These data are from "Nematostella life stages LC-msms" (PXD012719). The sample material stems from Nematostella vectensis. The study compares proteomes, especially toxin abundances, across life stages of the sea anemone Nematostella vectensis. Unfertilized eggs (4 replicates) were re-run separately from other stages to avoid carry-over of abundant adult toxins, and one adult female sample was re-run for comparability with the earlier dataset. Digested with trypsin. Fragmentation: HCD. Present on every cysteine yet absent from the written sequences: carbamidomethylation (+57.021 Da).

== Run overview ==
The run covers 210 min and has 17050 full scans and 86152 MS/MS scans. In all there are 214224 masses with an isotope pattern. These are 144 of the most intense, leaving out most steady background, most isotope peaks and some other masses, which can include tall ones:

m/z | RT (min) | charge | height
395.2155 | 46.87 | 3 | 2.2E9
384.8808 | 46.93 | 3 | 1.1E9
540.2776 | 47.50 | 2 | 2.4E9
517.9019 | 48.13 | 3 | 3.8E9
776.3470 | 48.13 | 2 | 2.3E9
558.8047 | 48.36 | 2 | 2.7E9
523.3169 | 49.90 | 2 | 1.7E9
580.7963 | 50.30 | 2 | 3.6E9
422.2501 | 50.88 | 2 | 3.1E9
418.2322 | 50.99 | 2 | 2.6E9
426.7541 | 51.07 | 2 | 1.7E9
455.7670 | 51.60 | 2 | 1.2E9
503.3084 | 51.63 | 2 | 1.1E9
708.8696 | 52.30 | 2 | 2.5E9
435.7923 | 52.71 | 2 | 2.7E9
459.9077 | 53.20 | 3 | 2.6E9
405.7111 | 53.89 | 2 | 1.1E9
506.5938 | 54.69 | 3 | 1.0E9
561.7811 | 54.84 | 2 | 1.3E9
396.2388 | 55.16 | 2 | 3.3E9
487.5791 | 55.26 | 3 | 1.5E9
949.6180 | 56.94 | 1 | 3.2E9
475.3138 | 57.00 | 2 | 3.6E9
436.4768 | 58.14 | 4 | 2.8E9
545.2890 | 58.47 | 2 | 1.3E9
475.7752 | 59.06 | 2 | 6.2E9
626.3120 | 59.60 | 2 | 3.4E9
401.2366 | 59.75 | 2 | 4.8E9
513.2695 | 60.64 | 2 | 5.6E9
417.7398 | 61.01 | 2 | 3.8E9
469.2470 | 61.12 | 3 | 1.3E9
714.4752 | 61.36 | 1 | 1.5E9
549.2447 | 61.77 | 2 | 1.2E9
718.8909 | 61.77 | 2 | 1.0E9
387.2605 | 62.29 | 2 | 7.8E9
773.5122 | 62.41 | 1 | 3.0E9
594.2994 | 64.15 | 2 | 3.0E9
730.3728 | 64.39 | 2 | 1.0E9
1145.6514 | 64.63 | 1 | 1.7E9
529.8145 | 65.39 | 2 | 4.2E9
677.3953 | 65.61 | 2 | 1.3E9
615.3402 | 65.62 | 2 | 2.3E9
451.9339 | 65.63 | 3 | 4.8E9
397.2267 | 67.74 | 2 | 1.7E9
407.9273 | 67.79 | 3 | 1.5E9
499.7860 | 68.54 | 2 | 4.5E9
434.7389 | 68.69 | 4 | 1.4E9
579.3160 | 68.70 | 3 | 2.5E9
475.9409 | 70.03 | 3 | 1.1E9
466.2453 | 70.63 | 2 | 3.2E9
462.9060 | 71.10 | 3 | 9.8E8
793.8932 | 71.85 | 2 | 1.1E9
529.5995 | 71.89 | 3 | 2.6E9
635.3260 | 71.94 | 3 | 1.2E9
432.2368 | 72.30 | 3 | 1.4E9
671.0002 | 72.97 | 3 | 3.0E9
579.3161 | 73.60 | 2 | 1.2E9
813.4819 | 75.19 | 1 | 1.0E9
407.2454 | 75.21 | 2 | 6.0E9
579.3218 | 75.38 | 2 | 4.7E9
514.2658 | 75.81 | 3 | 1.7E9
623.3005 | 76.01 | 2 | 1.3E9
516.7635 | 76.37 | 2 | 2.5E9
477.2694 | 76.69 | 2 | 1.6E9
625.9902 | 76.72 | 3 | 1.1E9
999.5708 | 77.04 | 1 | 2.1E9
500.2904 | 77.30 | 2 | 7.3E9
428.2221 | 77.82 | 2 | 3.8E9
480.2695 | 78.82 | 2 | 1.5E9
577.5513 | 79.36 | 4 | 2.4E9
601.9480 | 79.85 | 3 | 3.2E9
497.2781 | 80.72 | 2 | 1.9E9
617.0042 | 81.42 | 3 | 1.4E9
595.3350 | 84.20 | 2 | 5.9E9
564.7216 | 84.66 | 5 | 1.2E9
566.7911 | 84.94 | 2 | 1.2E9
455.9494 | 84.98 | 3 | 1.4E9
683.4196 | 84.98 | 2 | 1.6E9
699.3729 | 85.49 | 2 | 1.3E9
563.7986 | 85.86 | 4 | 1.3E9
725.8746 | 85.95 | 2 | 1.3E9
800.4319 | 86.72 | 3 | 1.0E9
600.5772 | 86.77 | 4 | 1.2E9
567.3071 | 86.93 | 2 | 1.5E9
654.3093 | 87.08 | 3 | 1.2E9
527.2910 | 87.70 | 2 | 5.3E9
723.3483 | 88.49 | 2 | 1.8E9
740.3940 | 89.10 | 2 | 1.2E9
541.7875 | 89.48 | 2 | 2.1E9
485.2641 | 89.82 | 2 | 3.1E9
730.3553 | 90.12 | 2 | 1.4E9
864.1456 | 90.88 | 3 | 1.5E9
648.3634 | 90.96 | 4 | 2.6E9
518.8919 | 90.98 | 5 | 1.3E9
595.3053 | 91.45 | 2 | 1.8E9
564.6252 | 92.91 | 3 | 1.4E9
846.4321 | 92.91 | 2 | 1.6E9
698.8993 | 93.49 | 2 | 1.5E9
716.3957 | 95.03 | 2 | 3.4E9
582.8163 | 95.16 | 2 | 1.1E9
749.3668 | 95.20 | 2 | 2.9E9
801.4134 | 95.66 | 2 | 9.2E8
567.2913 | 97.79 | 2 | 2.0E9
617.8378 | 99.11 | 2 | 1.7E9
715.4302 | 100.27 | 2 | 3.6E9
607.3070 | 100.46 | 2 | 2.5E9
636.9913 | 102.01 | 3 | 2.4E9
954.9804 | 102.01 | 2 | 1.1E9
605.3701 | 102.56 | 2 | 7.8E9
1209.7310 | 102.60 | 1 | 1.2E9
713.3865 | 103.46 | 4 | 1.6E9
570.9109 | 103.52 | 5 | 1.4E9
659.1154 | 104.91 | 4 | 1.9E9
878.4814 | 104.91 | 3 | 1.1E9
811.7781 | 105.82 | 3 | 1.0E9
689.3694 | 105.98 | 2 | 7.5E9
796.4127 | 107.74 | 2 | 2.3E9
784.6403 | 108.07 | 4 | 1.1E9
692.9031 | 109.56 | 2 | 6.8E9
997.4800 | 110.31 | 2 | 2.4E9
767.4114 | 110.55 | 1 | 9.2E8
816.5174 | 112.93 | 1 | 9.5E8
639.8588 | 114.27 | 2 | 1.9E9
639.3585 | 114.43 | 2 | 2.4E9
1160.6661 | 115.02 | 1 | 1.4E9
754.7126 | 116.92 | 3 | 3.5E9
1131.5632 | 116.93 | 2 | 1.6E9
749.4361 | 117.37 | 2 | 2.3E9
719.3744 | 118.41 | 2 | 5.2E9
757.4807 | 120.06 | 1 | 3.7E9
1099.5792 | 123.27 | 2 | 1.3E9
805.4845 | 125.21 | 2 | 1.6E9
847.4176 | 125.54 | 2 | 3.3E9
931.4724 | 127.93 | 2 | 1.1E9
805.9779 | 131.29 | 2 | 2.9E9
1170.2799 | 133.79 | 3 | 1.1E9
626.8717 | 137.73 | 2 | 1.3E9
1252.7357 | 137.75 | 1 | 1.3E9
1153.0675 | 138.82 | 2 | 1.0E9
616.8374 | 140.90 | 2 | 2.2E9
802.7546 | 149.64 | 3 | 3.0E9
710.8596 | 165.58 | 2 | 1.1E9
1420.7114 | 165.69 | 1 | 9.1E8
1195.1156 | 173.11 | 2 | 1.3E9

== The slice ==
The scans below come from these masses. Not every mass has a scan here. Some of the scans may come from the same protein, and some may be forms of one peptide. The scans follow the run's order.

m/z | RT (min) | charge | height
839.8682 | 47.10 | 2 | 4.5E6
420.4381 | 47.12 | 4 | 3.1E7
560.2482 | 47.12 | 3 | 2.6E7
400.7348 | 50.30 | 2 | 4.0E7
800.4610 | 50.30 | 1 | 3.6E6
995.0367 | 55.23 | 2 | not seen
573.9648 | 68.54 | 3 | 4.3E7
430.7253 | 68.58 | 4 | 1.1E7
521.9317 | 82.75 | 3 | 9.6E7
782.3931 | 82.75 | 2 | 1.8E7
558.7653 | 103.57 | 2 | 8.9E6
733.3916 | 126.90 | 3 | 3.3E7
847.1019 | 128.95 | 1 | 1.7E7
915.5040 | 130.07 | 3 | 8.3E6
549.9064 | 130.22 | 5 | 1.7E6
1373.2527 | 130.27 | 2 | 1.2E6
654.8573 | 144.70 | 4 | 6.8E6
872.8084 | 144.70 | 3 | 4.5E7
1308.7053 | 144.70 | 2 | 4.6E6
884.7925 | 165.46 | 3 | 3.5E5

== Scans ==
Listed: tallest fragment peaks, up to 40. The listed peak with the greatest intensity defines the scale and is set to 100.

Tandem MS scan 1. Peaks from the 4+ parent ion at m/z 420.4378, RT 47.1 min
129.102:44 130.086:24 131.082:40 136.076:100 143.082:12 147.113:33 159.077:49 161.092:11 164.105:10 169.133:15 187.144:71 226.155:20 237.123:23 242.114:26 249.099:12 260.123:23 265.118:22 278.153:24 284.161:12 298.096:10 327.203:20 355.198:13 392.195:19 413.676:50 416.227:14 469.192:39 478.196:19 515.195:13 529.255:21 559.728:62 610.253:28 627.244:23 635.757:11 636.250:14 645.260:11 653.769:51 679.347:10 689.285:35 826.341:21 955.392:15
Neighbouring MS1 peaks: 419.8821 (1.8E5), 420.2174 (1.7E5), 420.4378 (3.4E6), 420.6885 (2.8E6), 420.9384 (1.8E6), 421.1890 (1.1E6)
Candidate: TGTISTYEHCHNMK
Confidence: 0.99
From: Tr-type G domain-containing protein (NEMVEDRAFT_v1g162182, A7RSB9)
Ion assignments: 129.102 y1-H2O, 130.086 y1-NH3, 131.082 a2, 136.076 immonium Y, 147.113 y1, 159.077 b2, 237.123 int TY-CO, 242.114 b3-H2O, 260.123 b3, 265.118 int TY, 278.153 y2, 298.096 int HC, 355.198 b4-H2O, 392.195 y3, 413.676 y6 2+, 469.192 y7-H2O 2+, 478.196 y7 2+, 529.255 y4, 559.728 y8 2+, 610.253 y9 2+, 645.260 y10-NH3 2+, 653.769 y10 2+, 689.285 y5, 826.341 y6, 955.392 y7

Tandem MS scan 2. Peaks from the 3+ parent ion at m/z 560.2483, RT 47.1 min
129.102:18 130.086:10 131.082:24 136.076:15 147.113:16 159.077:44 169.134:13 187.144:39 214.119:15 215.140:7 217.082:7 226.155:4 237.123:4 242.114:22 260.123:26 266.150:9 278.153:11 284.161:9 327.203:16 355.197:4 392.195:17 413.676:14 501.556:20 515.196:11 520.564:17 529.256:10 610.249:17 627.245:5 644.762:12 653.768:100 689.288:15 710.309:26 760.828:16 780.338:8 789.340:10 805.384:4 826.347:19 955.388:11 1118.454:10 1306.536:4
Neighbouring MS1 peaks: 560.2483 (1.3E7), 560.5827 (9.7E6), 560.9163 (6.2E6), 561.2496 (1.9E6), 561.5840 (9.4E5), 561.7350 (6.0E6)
Same neutral mass as scan 1, at another charge and at about the same time. The peaks in common include that scan's y3, y4, y5, y6, y6 2+, y7, y9 2+ and y10 2+.
Candidate: TGTISTYEHCHNMK
Confidence: 0.99
From: Tr-type G domain-containing protein (NEMVEDRAFT_v1g162182, A7RSB9)
Ion assignments: 129.102 y1-H2O, 130.086 y1-NH3, 131.082 a2, 136.076 immonium Y, 147.113 y1, 159.077 b2, 187.144 int TI-CO, 215.140 int TI, 242.114 b3-H2O, 260.123 b3, 278.153 y2, 355.197 b4-H2O, 392.195 y3, 413.676 y6 2+, 529.256 y4, 610.249 y9 2+, 644.762 y10-H2O 2+, 653.768 y10 2+, 689.288 y5, 710.309 y11 2+, 760.828 y12 2+, 780.338 y13-H2O 2+, 789.340 y13 2+, 826.347 y6, 955.388 y7, 1118.454 y8, 1306.536 y10

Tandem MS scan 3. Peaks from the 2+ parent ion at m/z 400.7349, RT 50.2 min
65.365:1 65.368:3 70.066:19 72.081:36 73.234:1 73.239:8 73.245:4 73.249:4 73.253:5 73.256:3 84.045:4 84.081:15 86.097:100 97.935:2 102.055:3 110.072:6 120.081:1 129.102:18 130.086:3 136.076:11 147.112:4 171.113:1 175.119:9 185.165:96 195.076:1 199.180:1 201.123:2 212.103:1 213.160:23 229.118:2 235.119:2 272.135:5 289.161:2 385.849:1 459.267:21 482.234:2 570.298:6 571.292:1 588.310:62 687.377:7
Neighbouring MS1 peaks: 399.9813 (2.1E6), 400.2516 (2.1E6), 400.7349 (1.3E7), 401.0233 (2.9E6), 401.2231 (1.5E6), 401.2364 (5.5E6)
Candidate: LVEGLNR
Confidence: 0.95
From: Tr-type G domain-containing protein (NEMVEDRAFT_v1g162182, A7RSB9)
Ion assignments: 72.081 immonium V, 84.045 immonium E-H2O, 86.097 immonium L/I, 102.055 immonium E, 171.113 int GL, 175.119 y1, 185.165 a2, 201.123 int VE-CO, 213.160 b2, 229.118 int VE, 272.135 y2-NH3, 289.161 y2, 459.267 y4, 570.298 y5-H2O, 588.310 y5, 687.377 y6

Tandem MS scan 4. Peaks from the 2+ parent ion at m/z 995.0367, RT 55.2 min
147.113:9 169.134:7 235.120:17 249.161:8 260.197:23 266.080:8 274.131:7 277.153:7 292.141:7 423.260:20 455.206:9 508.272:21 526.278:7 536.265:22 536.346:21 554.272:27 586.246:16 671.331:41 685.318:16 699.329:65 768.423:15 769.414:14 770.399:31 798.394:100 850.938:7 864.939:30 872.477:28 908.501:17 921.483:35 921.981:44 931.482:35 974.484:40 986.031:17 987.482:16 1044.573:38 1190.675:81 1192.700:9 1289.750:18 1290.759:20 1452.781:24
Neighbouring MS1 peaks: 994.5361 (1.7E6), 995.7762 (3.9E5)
Candidate: IMGPHYVPGKKEDLYLK isolated at M+1
Confidence: 0.99
From: Tr-type G domain-containing protein (NEMVEDRAFT_v1g162182, A7RSB9)
Ion assignments: 147.113 y1, 235.120 int PH, 249.161 int LY-CO, 260.197 y2, 277.153 int LY, 292.141 int GPH, 423.260 y3, 455.206 int GPHY, 508.272 a5, 536.265 b5, 536.346 y4, 671.331 a6, 699.329 b6, 770.399 a7, 798.394 b7, 864.939 b15 2+, 872.477 y15 2+, 908.501 y7, 921.483 b16 2+, 921.981 b16 2+ M+1, 986.031 precursor-NH3 2+, 1190.675 y10, 1289.750 y11, 1290.759 y11 M+1

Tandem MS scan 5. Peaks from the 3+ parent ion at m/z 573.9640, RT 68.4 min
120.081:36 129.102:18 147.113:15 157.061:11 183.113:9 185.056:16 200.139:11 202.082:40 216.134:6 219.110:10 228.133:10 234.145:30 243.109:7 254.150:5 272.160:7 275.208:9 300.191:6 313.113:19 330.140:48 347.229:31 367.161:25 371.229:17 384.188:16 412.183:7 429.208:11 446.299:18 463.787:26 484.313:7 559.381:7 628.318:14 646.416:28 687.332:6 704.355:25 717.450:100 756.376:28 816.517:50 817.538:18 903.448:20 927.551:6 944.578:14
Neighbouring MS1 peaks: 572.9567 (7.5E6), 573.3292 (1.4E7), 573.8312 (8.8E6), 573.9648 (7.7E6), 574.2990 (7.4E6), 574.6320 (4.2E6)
Candidate: RLWGDQFINAEDKK
Confidence: 0.90
From: Tr-type G domain-containing protein (NEMVEDRAFT_v1g162182, A7RSB9)
Ion assignments: 120.081 immonium F, 129.102 y1-H2O, 147.113 y1, 275.208 y2, 628.318 b5, 687.332 y6-NH3, 704.355 y6, 756.376 b6, 903.448 b7
Likely also present: SNQVASLVISK (2+, m/z 573.33): 202.082 b2, 234.145 y2, 330.140 b3, 347.229 y3, 429.208 b4, 446.299 y4, 559.381 y5, 646.416 y6, 717.450 y7, 816.517 y8, 944.578 y9

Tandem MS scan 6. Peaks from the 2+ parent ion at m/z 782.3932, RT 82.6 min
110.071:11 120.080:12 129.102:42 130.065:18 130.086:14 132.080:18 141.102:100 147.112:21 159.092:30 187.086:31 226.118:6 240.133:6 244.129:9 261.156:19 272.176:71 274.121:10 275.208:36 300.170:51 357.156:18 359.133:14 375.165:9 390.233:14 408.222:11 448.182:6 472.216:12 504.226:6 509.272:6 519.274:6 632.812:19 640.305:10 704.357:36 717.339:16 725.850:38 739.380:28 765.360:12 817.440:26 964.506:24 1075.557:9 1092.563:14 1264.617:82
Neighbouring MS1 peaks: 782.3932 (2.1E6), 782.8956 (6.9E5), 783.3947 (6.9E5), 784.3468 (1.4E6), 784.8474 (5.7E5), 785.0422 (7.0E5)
Relative to scan 5, this peptide measures about 156.10 Da lighter. The peaks in common include that scan's y1, y2 and y6. Moved by the same mass: that scan's b5 to 472.216 (b4 here).
Candidate: LWGDQFINAEDKK
Confidence: 0.99
From: Tr-type G domain-containing protein (NEMVEDRAFT_v1g162182, A7RSB9)
Ion assignments: 120.080 immonium F, 129.102 y1-H2O, 130.086 y1-NH3, 147.112 y1, 159.092 immonium W, 244.129 int DK, 272.176 a2, 275.208 y2, 300.170 b2, 359.133 int WGD, 390.233 y3, 448.182 int GDQF, 472.216 b4, 519.274 y4, 632.812 y11 2+, 704.357 y6, 717.339 y12-NH3 2+, 725.850 y12 2+, 817.440 y7, 964.506 y8, 1092.563 y9, 1264.617 y11

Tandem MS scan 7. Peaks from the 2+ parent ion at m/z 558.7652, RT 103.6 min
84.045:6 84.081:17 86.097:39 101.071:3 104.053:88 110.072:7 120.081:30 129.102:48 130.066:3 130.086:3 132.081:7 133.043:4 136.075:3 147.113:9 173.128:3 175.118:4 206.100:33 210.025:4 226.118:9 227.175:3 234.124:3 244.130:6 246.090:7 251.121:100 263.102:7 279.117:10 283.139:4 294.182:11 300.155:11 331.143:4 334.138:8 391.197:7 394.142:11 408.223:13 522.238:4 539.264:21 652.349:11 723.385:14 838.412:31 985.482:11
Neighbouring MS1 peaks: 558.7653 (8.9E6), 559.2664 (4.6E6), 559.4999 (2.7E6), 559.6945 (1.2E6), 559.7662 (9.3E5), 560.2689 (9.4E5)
Candidate: MFDAIMNFK
Confidence: 0.99
From: Tr-type G domain-containing protein (NEMVEDRAFT_v1g162182, A7RSB9)
Ion assignments: 84.081 immonium K-NH3, 86.097 immonium L/I, 104.053 immonium M, 120.081 immonium F, 129.102 y1-H2O, 130.086 y1-NH3, 147.113 y1, 246.090 int MN, 251.121 a2, 263.102 int FD, 279.117 b2, 294.182 y2, 300.155 int DAI, 334.138 int FDA, 391.197 y3-NH3, 394.142 b3, 408.223 y3, 522.238 y4-NH3, 539.264 y4, 652.349 y5, 723.385 y6, 838.412 y7, 985.482 y8

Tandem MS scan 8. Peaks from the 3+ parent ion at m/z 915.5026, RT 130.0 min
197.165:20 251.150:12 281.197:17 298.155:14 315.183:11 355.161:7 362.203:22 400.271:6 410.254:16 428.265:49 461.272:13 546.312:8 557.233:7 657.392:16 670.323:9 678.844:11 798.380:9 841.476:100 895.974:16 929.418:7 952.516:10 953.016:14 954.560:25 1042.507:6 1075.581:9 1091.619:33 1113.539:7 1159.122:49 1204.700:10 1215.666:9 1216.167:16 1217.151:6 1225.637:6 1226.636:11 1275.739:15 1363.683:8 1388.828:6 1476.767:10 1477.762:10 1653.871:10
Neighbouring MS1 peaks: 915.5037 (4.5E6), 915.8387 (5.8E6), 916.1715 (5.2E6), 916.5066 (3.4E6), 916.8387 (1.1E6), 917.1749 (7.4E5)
Candidate: KWLPAGEAMLQMIAIHLPSPVVSQK
Confidence: 0.99
From: Tr-type G domain-containing protein (NEMVEDRAFT_v1g162182, A7RSB9)
Ion assignments: 251.150 int IH, 298.155 b2-NH3, 315.183 b2, 355.161 int PAGE, 362.203 y3, 400.271 a3, 410.254 b3-H2O, 428.265 b3, 461.272 y4, 546.312 y10 2+, 657.392 y6, 670.323 b12-NH3 2+, 678.844 b12 2+, 841.476 y8, 895.974 b16 2+, 952.516 b17 2+, 953.016 b17 2+ M+1, 954.560 y9, 1091.619 y10, 1159.122 y22 2+, 1204.700 y11, 1215.666 y23 2+, 1216.167 y23 2+ M+1, 1225.637 b11, 1275.739 y12, 1388.828 y13, 1653.871 b15

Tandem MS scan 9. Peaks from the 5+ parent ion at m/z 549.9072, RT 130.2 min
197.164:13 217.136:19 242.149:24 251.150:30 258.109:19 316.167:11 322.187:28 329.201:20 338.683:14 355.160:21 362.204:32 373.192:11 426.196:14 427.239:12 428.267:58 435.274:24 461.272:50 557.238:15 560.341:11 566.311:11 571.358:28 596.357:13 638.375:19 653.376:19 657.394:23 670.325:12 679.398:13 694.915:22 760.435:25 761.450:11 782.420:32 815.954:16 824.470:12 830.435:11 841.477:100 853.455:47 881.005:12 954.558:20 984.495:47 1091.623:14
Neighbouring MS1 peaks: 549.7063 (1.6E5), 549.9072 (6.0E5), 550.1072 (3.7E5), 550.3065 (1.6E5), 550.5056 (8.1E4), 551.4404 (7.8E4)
Candidate: KWLPAGEAMLQMIAIHLPSPVVSQK isolated at M+1
Confidence: 0.99
From: Tr-type G domain-containing protein (NEMVEDRAFT_v1g162182, A7RSB9)
Ion assignments: 242.149 int LQ, 251.150 int IH, 258.109 int AGE, 316.167 int AML, 322.187 int AIH, 329.201 y6 2+, 355.160 int PAGE, 362.204 y3, 373.192 int MLQ, 426.196 int PAGEA, 428.267 b3, 435.274 int IAIH, 461.272 y4, 557.238 int PAGEAM, 560.341 y5, 596.357 b5, 638.375 y12 2+, 653.376 b6, 657.394 y6, 670.325 b12-NH3 2+, 694.915 y13 2+, 760.435 y14 2+, 782.420 b7, 815.954 y15-NH3 2+, 824.470 y15 2+, 841.477 y8, 853.455 b8, 881.005 y16 2+, 954.558 y9, 984.495 b9, 1091.623 y10

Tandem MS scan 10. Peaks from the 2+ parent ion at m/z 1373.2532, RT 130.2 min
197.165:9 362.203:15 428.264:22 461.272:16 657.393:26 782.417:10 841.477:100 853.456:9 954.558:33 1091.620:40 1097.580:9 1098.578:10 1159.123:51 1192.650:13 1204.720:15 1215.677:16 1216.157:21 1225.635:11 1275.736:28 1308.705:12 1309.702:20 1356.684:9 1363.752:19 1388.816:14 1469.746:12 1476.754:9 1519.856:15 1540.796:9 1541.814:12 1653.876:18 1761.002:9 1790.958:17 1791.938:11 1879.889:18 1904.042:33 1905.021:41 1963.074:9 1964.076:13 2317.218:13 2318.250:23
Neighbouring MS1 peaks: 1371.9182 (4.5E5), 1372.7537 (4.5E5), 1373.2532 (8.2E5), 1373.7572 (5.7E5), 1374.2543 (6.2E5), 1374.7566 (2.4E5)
Candidate: KWLPAGEAMLQMIAIHLPSPVVSQK isolated at M+1
Confidence: 0.99
From: Tr-type G domain-containing protein (NEMVEDRAFT_v1g162182, A7RSB9)
Ion assignments: 362.203 y3, 428.264 b3, 461.272 y4, 657.393 y6, 782.417 b7, 841.477 y8, 853.456 b8, 954.558 y9, 1091.620 y10, 1097.580 b10, 1098.578 b10 M+1, 1159.123 y22 2+, 1204.720 y11, 1215.677 y23 2+, 1225.635 b11, 1275.736 y12, 1308.705 y24 2+, 1356.684 b12, 1363.752 precursor-H2O 2+, 1388.816 y13, 1469.746 b13, 1519.856 y14, 1540.796 b14, 1653.876 b15, 1761.002 y16, 1790.958 b16, 1904.042 b17, 1963.074 y18, 1964.076 y18 M+1, 2317.218 y22

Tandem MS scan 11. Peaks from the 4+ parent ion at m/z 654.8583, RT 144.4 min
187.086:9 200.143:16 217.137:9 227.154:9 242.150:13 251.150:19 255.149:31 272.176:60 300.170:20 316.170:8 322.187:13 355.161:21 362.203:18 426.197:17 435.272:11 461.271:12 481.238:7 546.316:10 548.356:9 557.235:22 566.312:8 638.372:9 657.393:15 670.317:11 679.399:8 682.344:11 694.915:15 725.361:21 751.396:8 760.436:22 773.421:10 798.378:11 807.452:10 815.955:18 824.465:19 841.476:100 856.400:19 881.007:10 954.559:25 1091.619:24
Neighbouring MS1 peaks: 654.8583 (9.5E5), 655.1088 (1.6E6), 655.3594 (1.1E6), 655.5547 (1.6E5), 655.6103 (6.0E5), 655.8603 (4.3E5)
Compared with scan 8, the neutral mass is about 128.08 Da lighter. Shared peaks include that scan's y3, y4, y6, y8, y9, y10 and y10 2+.
Candidate: WLPAGEAMLQMIAIHLPSPVVSQK
Confidence: 0.99
From: Tr-type G domain-containing protein (NEMVEDRAFT_v1g162182, A7RSB9)
Ion assignments: 242.150 int LQ, 251.150 int IH, 272.176 a2, 300.170 b2, 316.170 int AML, 322.187 int AIH, 355.161 int PAGE, 362.203 y3, 426.197 int PAGEA, 435.272 int IAIH, 461.271 y4, 546.316 y10 2+, 557.235 int PAGEAM, 638.372 y12 2+, 657.393 y6, 694.915 y13 2+, 725.361 b7, 760.436 y14 2+, 815.955 y15-NH3 2+, 824.465 y15 2+, 841.476 y8, 856.400 b8, 881.007 y16 2+, 954.559 y9, 1091.619 y10

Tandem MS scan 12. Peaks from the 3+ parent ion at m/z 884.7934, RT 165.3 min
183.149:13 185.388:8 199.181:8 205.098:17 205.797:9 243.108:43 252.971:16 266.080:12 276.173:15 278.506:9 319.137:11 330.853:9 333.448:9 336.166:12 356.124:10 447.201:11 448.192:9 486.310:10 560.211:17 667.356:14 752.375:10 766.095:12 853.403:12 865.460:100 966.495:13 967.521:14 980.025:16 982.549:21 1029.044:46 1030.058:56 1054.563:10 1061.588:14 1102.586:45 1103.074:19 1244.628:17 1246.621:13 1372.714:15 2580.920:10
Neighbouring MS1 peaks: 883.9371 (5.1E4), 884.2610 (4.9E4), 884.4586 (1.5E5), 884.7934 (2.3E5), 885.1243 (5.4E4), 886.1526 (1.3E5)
Candidate: GFNQFVLDPIFKMFDAIMNFKK isolated at M+2
Confidence: 0.90
From: Tr-type G domain-containing protein (NEMVEDRAFT_v1g162182, A7RSB9)
Ion assignments: 205.098 b2, 243.108 int NQ, 276.173 int FK, 319.137 b3, 447.201 b4, 486.310 int PIFK, 667.356 y5, 865.460 y14 2+, 966.495 y8, 1029.044 y17 2+, 1102.586 y18 2+, 1244.628 y10, 1372.714 y11

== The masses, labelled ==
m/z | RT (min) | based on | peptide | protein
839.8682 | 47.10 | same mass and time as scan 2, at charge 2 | TGTISTYEHCHNMK | Tr-type G domain-containing protein (A7RSB9)
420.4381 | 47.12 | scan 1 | TGTISTYEHCHNMK | Tr-type G domain-containing protein (A7RSB9)
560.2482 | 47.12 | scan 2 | TGTISTYEHCHNMK | Tr-type G domain-containing protein (A7RSB9)
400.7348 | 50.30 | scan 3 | LVEGLNR | Tr-type G domain-containing protein (A7RSB9)
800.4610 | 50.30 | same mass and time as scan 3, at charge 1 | LVEGLNR | Tr-type G domain-containing protein (A7RSB9)
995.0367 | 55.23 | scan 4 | IMGPHYVPGKKEDLYLK isolated at M+1 | Tr-type G domain-containing protein (A7RSB9)
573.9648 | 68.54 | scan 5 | RLWGDQFINAEDKK | Tr-type G domain-containing protein (A7RSB9)
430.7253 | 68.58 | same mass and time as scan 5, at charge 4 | RLWGDQFINAEDKK | Tr-type G domain-containing protein (A7RSB9)
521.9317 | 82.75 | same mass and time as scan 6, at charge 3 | LWGDQFINAEDKK | Tr-type G domain-containing protein (A7RSB9)
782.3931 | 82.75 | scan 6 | LWGDQFINAEDKK | Tr-type G domain-containing protein (A7RSB9)
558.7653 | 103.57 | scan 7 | MFDAIMNFK | Tr-type G domain-containing protein (A7RSB9)
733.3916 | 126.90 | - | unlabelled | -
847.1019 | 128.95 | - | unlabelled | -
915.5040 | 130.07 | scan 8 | KWLPAGEAMLQMIAIHLPSPVVSQK | Tr-type G domain-containing protein (A7RSB9)
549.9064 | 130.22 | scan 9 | KWLPAGEAMLQMIAIHLPSPVVSQK isolated at M+1 | Tr-type G domain-containing protein (A7RSB9)
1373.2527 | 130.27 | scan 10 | KWLPAGEAMLQMIAIHLPSPVVSQK isolated at M+1 | Tr-type G domain-containing protein (A7RSB9)
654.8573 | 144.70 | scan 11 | WLPAGEAMLQMIAIHLPSPVVSQK | Tr-type G domain-containing protein (A7RSB9)
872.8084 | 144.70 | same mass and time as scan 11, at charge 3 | WLPAGEAMLQMIAIHLPSPVVSQK | Tr-type G domain-containing protein (A7RSB9)
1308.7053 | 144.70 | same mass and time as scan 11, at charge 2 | WLPAGEAMLQMIAIHLPSPVVSQK | Tr-type G domain-containing protein (A7RSB9)
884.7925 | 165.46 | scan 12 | GFNQFVLDPIFKMFDAIMNFKK isolated at M+2 | Tr-type G domain-containing protein (A7RSB9)

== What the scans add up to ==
- Scans 1, 2, 3, 4, 5, 6, 7, 8, 9, 10, 11 and 12: 9 peptides of Tr-type G domain-containing protein (NEMVEDRAFT_v1g162182, A7RSB9). These scans cover residues 235-248, 260-281, 314-338, 401-417, 454-467 and 492-498 of its 831 residues.